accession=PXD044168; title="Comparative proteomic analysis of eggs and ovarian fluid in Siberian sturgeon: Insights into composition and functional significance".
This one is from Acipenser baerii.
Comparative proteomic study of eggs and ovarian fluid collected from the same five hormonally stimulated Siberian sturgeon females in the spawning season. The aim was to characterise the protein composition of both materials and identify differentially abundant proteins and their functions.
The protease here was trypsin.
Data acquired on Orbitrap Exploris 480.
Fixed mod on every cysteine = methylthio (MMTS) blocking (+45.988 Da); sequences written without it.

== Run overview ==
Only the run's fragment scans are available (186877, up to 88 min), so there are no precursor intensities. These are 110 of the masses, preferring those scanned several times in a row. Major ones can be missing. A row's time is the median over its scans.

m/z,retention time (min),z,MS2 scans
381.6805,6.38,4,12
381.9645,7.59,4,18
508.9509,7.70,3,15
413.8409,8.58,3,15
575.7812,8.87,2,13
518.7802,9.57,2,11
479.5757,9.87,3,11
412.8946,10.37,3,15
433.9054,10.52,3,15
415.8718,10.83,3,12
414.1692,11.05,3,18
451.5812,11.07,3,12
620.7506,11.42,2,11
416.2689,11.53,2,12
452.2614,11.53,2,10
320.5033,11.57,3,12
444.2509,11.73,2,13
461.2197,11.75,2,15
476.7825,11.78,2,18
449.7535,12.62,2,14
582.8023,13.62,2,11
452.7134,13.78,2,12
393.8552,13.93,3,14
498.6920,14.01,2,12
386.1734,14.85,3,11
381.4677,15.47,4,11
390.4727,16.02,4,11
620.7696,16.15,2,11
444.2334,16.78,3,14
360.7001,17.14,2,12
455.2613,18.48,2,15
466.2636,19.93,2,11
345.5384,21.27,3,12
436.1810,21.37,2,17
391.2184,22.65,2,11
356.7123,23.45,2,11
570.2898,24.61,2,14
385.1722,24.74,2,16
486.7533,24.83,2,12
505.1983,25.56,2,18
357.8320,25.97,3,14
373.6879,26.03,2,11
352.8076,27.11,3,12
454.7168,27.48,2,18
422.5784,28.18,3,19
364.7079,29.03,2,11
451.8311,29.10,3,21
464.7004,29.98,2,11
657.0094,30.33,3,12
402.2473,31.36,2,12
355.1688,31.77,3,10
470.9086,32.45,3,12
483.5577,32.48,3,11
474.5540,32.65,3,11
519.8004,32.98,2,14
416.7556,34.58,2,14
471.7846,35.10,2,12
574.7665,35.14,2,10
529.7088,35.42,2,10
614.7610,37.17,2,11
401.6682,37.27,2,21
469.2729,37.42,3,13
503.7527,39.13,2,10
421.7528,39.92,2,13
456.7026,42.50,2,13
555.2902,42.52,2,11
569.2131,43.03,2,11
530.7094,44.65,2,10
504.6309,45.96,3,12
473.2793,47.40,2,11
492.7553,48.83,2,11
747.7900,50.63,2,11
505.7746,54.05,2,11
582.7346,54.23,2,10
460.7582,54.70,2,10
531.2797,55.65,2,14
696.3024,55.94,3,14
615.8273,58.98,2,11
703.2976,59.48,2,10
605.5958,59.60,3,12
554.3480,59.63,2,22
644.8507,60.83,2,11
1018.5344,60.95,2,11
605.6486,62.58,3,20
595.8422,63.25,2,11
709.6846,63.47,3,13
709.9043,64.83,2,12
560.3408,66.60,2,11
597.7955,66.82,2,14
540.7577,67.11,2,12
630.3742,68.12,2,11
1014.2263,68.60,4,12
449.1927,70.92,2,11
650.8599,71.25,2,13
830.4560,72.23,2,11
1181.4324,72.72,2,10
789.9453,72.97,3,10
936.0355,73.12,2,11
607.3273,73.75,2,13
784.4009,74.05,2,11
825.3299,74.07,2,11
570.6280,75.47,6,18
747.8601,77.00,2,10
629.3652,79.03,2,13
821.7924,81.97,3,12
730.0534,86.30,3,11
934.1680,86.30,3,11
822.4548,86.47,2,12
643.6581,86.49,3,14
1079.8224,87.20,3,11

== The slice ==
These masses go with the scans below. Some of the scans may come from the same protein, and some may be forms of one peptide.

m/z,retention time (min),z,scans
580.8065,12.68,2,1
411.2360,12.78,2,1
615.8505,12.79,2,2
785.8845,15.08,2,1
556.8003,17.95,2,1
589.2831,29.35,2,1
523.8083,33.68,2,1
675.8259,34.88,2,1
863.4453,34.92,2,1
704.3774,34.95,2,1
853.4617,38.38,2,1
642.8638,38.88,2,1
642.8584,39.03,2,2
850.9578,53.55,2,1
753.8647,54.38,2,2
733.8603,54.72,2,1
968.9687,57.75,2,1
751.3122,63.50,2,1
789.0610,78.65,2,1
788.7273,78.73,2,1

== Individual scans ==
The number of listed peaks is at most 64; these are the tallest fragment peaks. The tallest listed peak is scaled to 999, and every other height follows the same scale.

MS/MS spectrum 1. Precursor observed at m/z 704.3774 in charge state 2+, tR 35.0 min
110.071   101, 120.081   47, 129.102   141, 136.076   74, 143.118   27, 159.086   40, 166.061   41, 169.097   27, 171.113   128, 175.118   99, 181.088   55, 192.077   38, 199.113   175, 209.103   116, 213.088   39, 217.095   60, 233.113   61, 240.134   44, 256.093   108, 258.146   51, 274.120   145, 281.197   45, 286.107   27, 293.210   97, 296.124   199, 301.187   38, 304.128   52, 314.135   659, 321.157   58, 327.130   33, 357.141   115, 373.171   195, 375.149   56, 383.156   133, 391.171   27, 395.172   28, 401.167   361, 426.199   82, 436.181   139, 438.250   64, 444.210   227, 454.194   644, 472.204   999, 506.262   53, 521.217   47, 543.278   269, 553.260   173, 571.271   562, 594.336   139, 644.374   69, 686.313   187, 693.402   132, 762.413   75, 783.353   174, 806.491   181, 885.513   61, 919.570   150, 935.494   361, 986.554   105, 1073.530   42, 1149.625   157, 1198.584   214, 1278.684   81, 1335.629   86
Sequence: AGN(+0.98)NMLLVGVHGPK
Match confidence: very low
Not ruled out: AGNN(+0.98)MLLVGVHGPK - very low; AGNNMLLVGVHGPK picked at isotope +1 - very low
Fragment assignments, taking the likeliest candidate:
301.187,y3
438.250,y4
594.336,y6
693.402,y7
806.491,y8
919.570,y9
129.102,y1-H2O
110.071,imm(H)

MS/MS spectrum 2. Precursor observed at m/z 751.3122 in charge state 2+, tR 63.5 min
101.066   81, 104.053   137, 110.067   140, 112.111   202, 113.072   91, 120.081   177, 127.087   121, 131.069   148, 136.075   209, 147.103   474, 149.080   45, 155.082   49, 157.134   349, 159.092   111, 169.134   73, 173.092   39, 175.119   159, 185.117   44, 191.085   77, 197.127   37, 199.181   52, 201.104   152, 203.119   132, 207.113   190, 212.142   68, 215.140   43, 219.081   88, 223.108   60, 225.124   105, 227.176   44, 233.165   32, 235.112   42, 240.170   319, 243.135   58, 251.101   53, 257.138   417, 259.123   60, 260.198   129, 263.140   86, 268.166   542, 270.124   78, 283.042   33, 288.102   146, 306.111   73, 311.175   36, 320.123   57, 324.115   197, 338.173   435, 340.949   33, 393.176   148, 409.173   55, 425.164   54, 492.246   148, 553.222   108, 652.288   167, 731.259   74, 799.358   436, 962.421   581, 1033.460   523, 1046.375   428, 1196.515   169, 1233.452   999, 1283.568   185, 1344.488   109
Sequence: MSSYAYFVQTCR
Match confidence: high
Fragment assignments:
175.119,y1
324.115,y2
425.164,y3
553.222,y4
652.288,y5
799.358,y6
962.421,y7
1033.460,y8
1196.515,y9
219.081,b2
306.111,b3
288.102,b3-H2O
191.085,a2
409.173,int(SSYA)
104.053,imm(M)
120.081,imm(F)
136.075,imm(Y)

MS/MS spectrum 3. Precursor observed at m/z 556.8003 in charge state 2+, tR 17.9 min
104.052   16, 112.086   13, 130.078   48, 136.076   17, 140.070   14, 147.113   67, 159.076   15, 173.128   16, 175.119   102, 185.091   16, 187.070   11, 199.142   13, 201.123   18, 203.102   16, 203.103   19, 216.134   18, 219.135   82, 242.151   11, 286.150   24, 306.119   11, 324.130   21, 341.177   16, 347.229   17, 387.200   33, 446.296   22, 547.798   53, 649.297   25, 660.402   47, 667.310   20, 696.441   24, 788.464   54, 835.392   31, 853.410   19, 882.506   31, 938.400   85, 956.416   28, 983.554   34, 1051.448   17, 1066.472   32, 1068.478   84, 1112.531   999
Sequence: ETGEHLVSIK
Match confidence: very high
Fragment assignments:
147.113,y1
347.229,y3
446.296,y4
696.441,y6
882.506,y8
983.554,y9
667.310,b6
853.410,b8
649.297,b6-H2O
835.392,b8-H2O
203.103,a2
547.798,p-H2O 2+

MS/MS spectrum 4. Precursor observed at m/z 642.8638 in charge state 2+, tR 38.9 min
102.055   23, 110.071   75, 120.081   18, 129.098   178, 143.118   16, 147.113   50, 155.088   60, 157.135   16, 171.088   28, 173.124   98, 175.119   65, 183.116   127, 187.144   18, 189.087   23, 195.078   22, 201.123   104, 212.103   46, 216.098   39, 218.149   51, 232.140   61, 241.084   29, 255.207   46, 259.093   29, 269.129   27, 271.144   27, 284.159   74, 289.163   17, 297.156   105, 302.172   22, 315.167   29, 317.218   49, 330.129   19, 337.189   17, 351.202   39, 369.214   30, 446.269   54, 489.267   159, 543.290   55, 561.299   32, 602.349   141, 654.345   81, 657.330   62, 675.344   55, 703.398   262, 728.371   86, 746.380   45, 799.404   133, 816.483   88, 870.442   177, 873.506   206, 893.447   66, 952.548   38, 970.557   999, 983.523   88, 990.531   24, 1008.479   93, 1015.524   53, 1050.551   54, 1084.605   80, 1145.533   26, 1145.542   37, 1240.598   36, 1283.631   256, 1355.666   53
Sequence: VTNPGLTIGDVAK
Match confidence: very high
Fragment assignments:
147.113,y1
218.149,y2
317.218,y3
489.267,y5
602.349,y6
703.398,y7
816.483,y8
873.506,y9
970.557,y10
1084.605,y11
201.123,b2
315.167,b3
952.548,y10-H2O
297.156,b3-H2O
1050.551,b11-NH3
212.103,int(NP)
216.098,int(TN)
369.214,int(PGLT)

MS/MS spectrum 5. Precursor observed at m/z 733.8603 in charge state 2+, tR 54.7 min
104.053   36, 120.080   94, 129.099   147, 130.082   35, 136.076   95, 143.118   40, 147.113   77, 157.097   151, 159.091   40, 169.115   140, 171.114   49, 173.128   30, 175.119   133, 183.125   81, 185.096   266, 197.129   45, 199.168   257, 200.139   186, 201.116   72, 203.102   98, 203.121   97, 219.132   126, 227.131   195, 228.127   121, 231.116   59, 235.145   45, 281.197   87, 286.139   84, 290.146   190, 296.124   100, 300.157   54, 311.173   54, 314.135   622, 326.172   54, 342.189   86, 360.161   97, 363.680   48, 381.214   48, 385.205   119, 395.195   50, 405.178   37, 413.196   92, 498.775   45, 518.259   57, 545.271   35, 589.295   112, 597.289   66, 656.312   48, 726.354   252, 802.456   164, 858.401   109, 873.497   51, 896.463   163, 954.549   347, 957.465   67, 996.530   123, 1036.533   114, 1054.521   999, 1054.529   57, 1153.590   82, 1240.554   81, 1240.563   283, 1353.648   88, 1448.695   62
Sequence: SPEVPVNFSEFSK
Match confidence: very high
Fragment assignments:
147.113,y1
381.214,y3
597.289,y5
858.401,y7
1054.521,y9
1153.590,y10
314.135,b3
957.465,b9
363.680,y6-H2O 2+
296.124,b3-H2O
395.195,b4-H2O
157.097,a2
286.139,a3
311.173,int(PVN)
326.172,int(PEV)
545.271,int(PVNFS)
120.080,imm(F)

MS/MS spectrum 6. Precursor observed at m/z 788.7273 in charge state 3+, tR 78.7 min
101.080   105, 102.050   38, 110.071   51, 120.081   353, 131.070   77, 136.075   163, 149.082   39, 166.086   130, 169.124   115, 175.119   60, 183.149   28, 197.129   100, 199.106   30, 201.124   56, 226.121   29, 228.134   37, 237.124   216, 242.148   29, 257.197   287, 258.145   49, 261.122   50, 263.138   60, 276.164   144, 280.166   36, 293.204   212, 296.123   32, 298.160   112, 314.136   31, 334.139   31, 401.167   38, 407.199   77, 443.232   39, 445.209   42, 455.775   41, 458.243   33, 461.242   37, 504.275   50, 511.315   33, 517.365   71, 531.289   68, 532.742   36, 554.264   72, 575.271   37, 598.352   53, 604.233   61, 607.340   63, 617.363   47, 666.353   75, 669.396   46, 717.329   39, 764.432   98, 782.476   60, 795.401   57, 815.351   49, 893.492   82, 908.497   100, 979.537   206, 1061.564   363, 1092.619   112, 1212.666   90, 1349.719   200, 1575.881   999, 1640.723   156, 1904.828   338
Sequence: VSGPGLTEGQTFEPAEFIIDTR
Match confidence: high
Fragment assignments:
175.119,y1
276.164,y2
504.275,y4
617.363,y5
764.432,y6
1061.564,y9
531.289,y9 2+
226.121,b3-H2O
120.081,imm(F)

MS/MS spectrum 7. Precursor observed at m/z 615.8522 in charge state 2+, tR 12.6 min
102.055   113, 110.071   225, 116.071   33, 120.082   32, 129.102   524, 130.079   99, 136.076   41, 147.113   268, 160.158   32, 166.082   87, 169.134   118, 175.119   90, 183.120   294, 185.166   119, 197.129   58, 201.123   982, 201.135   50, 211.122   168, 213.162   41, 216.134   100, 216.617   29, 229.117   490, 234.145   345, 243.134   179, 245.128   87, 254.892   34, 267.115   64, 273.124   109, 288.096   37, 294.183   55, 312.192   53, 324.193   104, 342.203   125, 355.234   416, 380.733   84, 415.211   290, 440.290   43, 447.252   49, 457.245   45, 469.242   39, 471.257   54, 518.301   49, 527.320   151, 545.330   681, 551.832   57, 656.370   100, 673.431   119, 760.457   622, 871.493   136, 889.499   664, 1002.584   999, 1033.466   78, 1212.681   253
Sequence: EVLESKPTISK
Match confidence: very high
Fragment assignments:
147.113,y1
234.145,y2
545.330,y5
673.431,y6
760.457,y7
380.733,y7 2+
889.499,y8
1002.584,y9
229.117,b2
342.203,b3
129.102,y1-H2O
216.134,y2-H2O
527.320,y5-H2O
871.493,y8-H2O
324.193,b3-H2O
102.055,a1
201.123,a2
185.166,int(VL-CO)
213.162,int(VL)
243.134,int(LE)
294.183,int(PTI-H2O)
312.192,int(PTI)
440.290,int(KPTI)

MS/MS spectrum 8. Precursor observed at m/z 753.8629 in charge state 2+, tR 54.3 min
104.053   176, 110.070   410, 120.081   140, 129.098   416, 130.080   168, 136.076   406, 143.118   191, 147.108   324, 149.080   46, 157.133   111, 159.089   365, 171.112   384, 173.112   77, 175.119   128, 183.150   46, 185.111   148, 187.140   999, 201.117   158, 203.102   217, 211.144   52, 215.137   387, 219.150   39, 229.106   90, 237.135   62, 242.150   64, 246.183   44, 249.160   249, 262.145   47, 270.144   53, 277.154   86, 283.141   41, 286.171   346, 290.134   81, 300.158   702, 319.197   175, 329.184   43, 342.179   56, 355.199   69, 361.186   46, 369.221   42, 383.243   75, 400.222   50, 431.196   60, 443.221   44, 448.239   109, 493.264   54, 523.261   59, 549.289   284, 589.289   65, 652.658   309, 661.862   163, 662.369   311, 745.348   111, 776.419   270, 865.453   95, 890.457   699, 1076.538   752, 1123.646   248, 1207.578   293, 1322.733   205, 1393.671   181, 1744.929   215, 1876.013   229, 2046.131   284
Sequence: LGEMWNNLTEATK
Match confidence: very high
Fragment assignments:
319.197,y3
448.239,y4
549.289,y5
662.369,y6
776.419,y7
890.457,y8
1076.538,y9
1207.578,y10
171.112,b2
300.158,b3
431.196,b4
143.118,a2
745.348,p-NH3 2+
329.184,int(NLT)
342.179,int(NNL)
104.053,imm(M)
159.089,imm(W)

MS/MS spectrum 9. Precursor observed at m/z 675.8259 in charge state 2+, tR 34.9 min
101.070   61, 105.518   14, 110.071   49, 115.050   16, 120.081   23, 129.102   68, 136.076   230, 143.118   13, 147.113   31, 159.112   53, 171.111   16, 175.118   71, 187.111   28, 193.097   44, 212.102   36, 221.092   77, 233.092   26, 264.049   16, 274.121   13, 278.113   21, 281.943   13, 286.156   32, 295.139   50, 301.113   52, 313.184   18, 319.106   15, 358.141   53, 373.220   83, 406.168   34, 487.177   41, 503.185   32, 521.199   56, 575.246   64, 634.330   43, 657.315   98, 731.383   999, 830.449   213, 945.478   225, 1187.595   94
Sequence: YGGQDVPNFPTR
Match confidence: very high
Fragment assignments:
175.118,y1
373.220,y3
634.330,y5
731.383,y6
830.449,y7
945.478,y8
221.092,b2
278.113,b3
406.168,b4
521.199,b5
503.185,b5-H2O
193.097,a2
115.050,int(GG)
212.102,int(PN)
301.113,int(GQD)
101.070,imm(Q)
120.081,imm(F)
136.076,imm(Y)

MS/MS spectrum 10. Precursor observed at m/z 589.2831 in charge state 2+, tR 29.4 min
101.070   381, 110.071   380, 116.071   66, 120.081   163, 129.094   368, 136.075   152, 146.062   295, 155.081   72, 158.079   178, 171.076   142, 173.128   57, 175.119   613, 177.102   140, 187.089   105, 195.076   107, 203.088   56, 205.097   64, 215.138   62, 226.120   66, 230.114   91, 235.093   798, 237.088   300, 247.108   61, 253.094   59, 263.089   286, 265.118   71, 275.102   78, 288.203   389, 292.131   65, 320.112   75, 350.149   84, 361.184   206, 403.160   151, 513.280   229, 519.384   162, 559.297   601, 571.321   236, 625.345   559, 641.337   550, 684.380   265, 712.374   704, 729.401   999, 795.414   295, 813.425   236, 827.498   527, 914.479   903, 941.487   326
Sequence: CLGQGLGNNVR picked at isotope +1
Match confidence: very high
Fragment assignments:
175.119,y1
559.297,y5
729.401,y7
914.479,y9
263.089,b2
320.112,b3
712.374,y7-NH3
235.093,a2
101.070,imm(Q)

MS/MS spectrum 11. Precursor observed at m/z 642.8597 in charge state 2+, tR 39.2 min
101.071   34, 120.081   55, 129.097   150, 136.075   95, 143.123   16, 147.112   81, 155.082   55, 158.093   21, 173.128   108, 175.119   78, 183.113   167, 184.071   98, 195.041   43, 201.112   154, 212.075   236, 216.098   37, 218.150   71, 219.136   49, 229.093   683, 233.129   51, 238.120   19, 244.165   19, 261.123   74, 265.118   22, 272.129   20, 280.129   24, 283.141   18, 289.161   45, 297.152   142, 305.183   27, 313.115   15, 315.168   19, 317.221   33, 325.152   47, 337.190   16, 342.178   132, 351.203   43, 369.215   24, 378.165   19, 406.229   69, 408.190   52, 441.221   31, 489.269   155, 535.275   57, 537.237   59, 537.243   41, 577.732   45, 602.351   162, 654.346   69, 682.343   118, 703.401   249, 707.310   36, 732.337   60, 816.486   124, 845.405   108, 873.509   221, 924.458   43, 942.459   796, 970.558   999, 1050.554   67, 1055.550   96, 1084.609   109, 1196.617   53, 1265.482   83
The same precursor as scan 4 and at about the same time. The peaks in common include that scan's y3, y5, y6, y7, y8, y9, y10 and y11.
Sequence: VTNPGLTIGDVAK
Match confidence: very high
Fragment assignments:
147.112,y1
218.150,y2
317.221,y3
489.269,y5
602.351,y6
703.401,y7
816.486,y8
873.509,y9
970.558,y10
1084.609,y11
315.168,b3
183.113,b2-H2O
297.152,b3-H2O
1050.554,b11-NH3
173.128,a2
369.215,int(PGLT)
Likely co-fragmented peptide: NNIPYFETSAK/2 at m/z 642.32, with b2 229.093, y3 305.183, b3 342.178, y4 406.229, y5 535.275, y6 682.343, y7 845.405, y8 942.459, y9 1055.550

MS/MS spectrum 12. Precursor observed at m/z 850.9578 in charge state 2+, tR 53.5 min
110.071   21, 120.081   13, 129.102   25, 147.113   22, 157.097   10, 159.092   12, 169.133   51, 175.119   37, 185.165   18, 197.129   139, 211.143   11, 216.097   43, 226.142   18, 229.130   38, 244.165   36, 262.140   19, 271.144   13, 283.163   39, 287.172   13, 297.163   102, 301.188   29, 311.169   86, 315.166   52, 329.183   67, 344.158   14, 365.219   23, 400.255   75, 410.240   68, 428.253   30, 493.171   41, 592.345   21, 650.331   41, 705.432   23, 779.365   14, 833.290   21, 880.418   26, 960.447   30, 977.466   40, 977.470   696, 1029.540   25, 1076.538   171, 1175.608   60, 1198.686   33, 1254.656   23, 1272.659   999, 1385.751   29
Sequence: VGGTLPVVPTEEFQAR picked at isotope +1
Match confidence: very high
Fragment assignments:
175.119,y1
650.331,y5
779.365,y6
880.418,y7
977.470,y8
1076.538,y9
1175.608,y10
1272.659,y11
1385.751,y12
157.097,b2
315.166,b4
428.253,b5
229.130,y2-NH3
960.447,y8-NH3
1254.656,y11-H2O
410.240,b5-H2O
705.432,b8-H2O
129.102,a2
287.172,a4
400.255,a5
169.133,int(PV-CO)
197.129,int(PV)
211.143,int(LP)
216.097,int(GGT)
329.183,int(GGTL)
120.081,imm(F)

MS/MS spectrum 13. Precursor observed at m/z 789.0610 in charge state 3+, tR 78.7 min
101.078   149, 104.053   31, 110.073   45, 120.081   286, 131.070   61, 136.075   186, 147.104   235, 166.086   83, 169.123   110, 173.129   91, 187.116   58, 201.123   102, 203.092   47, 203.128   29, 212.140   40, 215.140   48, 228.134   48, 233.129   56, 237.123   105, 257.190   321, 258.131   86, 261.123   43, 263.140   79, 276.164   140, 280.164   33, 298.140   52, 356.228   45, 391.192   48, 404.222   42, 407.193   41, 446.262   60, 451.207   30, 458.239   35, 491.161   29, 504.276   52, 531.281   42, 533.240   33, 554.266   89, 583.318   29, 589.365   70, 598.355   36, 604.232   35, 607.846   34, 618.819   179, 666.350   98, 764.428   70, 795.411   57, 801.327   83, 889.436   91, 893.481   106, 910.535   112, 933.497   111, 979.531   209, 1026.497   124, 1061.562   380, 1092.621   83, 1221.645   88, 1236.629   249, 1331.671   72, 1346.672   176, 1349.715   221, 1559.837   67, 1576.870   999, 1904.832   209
Sequence: VSGPGLTEGQTFEPAEFIIDTR picked at isotope +1
Match confidence: high
Fragment assignments:
276.164,y2
391.192,y3
504.276,y4
764.428,y6
893.481,y7
1061.562,y9
531.281,y9 2+
120.081,imm(F)

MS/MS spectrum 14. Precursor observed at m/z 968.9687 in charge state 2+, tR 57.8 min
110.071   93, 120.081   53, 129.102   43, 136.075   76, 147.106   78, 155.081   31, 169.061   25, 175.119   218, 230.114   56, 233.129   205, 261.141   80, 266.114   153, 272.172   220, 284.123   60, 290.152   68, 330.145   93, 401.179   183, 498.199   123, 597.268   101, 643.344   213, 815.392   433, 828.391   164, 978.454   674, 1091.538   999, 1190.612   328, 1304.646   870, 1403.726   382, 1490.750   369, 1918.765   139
Sequence: EGPYSVNVLYGDEEIPR
Match confidence: very high
Fragment assignments:
175.119,y1
272.172,y2
643.344,y5
815.392,y7
978.454,y8
1091.538,y9
1190.612,y10
1304.646,y11
1403.726,y12
1490.750,y13
284.123,b3
169.061,b2-H2O
266.114,b3-H2O
828.391,b8-H2O
155.081,int(GP)
136.075,imm(Y)

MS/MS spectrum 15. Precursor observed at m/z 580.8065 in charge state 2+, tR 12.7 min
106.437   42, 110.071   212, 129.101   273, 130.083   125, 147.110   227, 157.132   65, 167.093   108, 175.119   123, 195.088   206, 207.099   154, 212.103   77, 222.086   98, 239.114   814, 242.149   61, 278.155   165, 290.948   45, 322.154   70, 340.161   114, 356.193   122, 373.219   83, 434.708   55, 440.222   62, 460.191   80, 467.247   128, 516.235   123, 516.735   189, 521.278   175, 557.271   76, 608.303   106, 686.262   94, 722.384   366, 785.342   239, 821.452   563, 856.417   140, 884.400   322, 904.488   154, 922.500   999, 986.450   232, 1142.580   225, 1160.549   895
Sequence: THTVSYVPTR
Match confidence: very high
Fragment assignments:
175.119,y1
373.219,y3
722.384,y6
821.452,y7
922.500,y8
239.114,b2
340.161,b3
356.193,y3-NH3
904.488,y8-H2O
521.278,y9-H2O 2+
322.154,b3-H2O
110.071,imm(H)

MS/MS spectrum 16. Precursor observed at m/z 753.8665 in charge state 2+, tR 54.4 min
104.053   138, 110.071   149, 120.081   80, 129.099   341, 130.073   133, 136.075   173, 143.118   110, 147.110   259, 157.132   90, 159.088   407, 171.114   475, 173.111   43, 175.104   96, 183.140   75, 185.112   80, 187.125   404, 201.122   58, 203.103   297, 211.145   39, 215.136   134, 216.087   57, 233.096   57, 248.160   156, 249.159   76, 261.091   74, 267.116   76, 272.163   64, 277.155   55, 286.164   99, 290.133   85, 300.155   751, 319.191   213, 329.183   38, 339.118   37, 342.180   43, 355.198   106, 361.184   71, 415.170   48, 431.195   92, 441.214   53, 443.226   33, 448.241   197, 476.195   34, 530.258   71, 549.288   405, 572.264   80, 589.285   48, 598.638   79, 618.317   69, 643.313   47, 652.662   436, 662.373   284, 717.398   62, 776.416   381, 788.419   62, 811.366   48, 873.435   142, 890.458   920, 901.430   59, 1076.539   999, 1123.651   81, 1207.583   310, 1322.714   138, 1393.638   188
The same precursor as scan 8 and at about the same time. The peaks in common include scan 8's b4, y4, y5, y6, y7, y8, y9 and y10.
Sequence: LGEMWNNLTEATK
Match confidence: very high
Fragment assignments:
248.160,y2
448.241,y4
549.288,y5
662.373,y6
776.416,y7
890.458,y8
1076.539,y9
1207.583,y10
1393.638,y12
171.114,b2
300.155,b3
431.195,b4
873.435,y8-NH3
530.258,y9-NH3 2+
143.118,a2
272.163,a3
233.096,int(EM-CO)
261.091,int(EM)
329.183,int(NLT)
342.180,int(NNL)
415.170,int(WNN)
443.226,int(NNLT)
104.053,imm(M)

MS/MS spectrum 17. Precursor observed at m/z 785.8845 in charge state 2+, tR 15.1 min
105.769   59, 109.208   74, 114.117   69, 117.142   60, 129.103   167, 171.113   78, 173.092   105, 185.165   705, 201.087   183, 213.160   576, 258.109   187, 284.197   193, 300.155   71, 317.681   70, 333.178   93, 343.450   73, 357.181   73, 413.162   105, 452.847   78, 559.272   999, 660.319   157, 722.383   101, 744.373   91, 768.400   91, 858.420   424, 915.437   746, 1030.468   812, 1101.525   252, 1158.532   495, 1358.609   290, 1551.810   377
Sequence: IVAEGAN(+0.98)GPTTPEADK
Match confidence: very high
Fragment assignments:
333.178,y3
559.272,y5
660.319,y6
858.420,y8
915.437,y9
1030.468,y10
1158.532,y12
1358.609,y14
213.160,b2
284.197,b3
129.103,y1-H2O
185.165,a2
171.113,int(VA)
173.092,int(AE-CO)
201.087,int(AE)
258.109,int(AEG)
300.155,int(VAE)

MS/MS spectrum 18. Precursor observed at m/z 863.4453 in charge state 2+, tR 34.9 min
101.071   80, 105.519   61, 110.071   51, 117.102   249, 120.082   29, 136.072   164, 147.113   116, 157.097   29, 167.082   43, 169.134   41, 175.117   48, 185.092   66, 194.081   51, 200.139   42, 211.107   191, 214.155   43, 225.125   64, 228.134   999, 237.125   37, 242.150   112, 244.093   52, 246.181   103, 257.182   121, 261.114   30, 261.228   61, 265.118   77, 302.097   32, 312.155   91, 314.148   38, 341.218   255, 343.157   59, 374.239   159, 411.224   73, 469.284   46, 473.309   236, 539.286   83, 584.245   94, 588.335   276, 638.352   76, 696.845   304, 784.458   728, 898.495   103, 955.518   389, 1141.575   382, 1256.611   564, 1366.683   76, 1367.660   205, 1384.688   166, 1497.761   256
Sequence: VQLQDGEGNPVDVQVK picked at isotope +1
Match confidence: very high
Fragment assignments:
147.113,y1
246.181,y2
374.239,y3
473.309,y4
588.335,y5
784.458,y7
898.495,y8
955.518,y9
1141.575,y11
1256.611,y12
1497.761,y14
228.134,b2
341.218,b3
211.107,b2-NH3
200.139,a2
214.155,int(QL-CO)
242.150,int(QL)
244.093,int(QD)
302.097,int(DGE)
312.155,int(PVD)
411.224,int(PVDV)
539.286,int(PVDVQ)
638.352,int(PVDVQV)
101.071,imm(Q)

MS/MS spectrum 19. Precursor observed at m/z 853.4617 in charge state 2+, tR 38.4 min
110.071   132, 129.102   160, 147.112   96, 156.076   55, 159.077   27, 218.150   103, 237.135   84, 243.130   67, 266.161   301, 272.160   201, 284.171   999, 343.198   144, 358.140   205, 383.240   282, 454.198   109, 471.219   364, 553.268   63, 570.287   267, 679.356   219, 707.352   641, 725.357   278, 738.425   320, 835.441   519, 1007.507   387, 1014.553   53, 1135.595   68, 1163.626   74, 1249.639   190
Sequence: TGLAINKPTEFTVDAK picked at isotope +1
Match confidence: very high
Fragment assignments:
147.112,y1
218.150,y2
1007.507,y9
1135.595,y10
1249.639,y11
159.077,b2
272.160,b3
343.198,b4
129.102,y1-H2O

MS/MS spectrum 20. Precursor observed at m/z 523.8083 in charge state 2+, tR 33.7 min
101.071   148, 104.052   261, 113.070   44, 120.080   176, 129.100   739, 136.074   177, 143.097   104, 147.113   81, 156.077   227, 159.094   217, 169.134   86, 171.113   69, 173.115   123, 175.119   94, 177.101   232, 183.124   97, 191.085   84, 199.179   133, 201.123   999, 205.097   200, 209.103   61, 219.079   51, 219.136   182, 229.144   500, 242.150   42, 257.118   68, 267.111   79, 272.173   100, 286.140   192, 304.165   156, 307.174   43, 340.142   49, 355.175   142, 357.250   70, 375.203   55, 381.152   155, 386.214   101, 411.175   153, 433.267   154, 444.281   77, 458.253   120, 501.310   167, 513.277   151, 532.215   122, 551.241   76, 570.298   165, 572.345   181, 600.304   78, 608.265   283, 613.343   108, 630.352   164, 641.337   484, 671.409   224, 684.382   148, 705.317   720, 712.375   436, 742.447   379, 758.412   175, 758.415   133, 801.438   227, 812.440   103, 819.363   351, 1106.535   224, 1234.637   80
Sequence: GFVAVAPVGTK picked at isotope +1
Match confidence: high
Fragment assignments:
147.113,y1
572.345,y6
671.409,y7
742.447,y8
205.097,b2
304.165,b3
375.203,b4
242.150,y5-H2O 2+
177.101,a2
120.080,imm(F)

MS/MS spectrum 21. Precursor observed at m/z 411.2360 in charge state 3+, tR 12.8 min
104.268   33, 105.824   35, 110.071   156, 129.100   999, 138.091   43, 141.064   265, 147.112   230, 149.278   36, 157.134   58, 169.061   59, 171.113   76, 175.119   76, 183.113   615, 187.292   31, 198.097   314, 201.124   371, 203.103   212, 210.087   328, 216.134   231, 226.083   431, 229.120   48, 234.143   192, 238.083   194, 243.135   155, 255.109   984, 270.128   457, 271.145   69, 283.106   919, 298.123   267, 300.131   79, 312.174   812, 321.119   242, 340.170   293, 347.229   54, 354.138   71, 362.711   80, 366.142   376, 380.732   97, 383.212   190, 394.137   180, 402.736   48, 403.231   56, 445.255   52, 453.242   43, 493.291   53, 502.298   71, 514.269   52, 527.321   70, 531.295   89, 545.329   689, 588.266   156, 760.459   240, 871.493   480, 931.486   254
Sequence: EVLESKPTISK picked at isotope +1
Match confidence: very high
Fragment assignments:
147.112,y1
234.143,y2
347.229,y3
545.329,y5
760.459,y7
380.732,y7 2+
445.255,y8 2+
229.120,b2
216.134,y2-H2O
527.321,y5-H2O
871.493,y8-H2O
493.291,y9-NH3 2+
453.242,b4-H2O
383.212,b7-H2O 2+
201.124,a2

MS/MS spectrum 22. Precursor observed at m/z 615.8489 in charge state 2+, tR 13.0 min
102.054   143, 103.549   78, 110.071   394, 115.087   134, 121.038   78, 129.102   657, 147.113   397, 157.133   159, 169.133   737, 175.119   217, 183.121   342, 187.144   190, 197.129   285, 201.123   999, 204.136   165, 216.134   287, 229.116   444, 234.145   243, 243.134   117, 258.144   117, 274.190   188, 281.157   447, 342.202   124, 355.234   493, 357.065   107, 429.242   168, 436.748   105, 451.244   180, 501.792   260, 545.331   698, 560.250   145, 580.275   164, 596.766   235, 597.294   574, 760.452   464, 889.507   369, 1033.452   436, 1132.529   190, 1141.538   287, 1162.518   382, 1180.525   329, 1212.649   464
Same precursor as scan 7 and at about the same time. The peaks in common include that scan's b2, b3, y1, y2, y5, y7 and y8.
Sequence: EVLESKPTISK
Match confidence: very high
Fragment assignments:
147.113,y1
234.145,y2
545.331,y5
760.452,y7
889.507,y8
501.792,y9 2+
229.116,b2
342.202,b3
129.102,y1-H2O
216.134,y2-H2O
436.748,y8-NH3 2+
102.054,a1
201.123,a2

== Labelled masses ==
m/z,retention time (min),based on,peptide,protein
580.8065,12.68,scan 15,THTVSYVPTR,Filamin-A (A0A444U475)
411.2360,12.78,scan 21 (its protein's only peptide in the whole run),EVLESKPTISK picked at isotope +1,psmb4 (rests on one peptide)
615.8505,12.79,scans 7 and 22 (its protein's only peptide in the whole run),EVLESKPTISK,psmb4 (rests on one peptide)
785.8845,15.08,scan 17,IVAEGAN(+0.98)GPTTPEADK,"Glutamate dehydrogenase 1, mitochondrial (A0A444U3I5)"
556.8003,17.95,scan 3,ETGEHLVSIK,Filamin-A (A0A444U475)
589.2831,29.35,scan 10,CLGQGLGNNVR picked at isotope +1,Filamin-A (A0A444U475)
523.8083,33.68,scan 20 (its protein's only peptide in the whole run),GFVAVAPVGTK picked at isotope +1,abhd14a (rests on one peptide)
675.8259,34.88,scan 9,YGGQDVPNFPTR,Filamin-A (A0A444U475)
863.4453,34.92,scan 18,VQLQDGEGNPVDVQVK picked at isotope +1,Filamin-A (A0A444U475)
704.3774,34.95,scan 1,AGN(+0.98)NMLLVGVHGPK (only a guess),"Filamin-A (A0A444U475), if the peptide is right"
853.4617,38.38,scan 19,TGLAINKPTEFTVDAK picked at isotope +1,Filamin-A (A0A444U475)
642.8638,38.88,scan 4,VTNPGLTIGDVAK,Mitochondrial ornithine transporter 1 (A0A662YKZ4)
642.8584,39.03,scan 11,VTNPGLTIGDVAK,Mitochondrial ornithine transporter 1 (A0A662YKZ4)
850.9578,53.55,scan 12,VGGTLPVVPTEEFQAR picked at isotope +1,"Glutamate dehydrogenase 1, mitochondrial (A0A444U3I5)"
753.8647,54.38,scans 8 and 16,LGEMWNNLTEATK,Mitochondrial ornithine transporter 1 (A0A662YKZ4)
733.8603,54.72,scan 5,SPEVPVNFSEFSK,Mitochondrial ornithine transporter 1 (A0A662YKZ4)
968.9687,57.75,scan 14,EGPYSVNVLYGDEEIPR,Filamin-A (A0A444U475)
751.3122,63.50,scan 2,MSSYAYFVQTCR,-
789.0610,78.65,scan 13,VSGPGLTEGQTFEPAEFIIDTR picked at isotope +1,Filamin-A (A0A444U475)
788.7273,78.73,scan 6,VSGPGLTEGQTFEPAEFIIDTR,Filamin-A (A0A444U475)

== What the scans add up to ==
- Scans 3, 6, 9, 10, 13, 14, 15, 18 and 19: 8 peptides of Filamin-A (EOD39_8350, A0A444U475, Acipenser ruthenus). These scans cover residues 1075-1090, 1099-1114, 1521-1532, 1739-1749, 1791-1817, 2288-2297 and 2325-2346 of its 2920 residues. Scan 1 may belong here too.
- Scans 4, 5, 8, 11 and 16: 3 peptides of Mitochondrial ornithine transporter 1 (EOD39_14473, A0A662YKZ4, Acipenser ruthenus). These scans cover residues 31-43, 114-126 and 128-140 of its 460 residues.
- Scans 12 and 17: 2 peptides of Glutamate dehydrogenase 1, mitochondrial (EOD39_2170, A0A444U3I5, Acipenser ruthenus). These scans cover residues 386-401 and 467-482 of its 544 residues.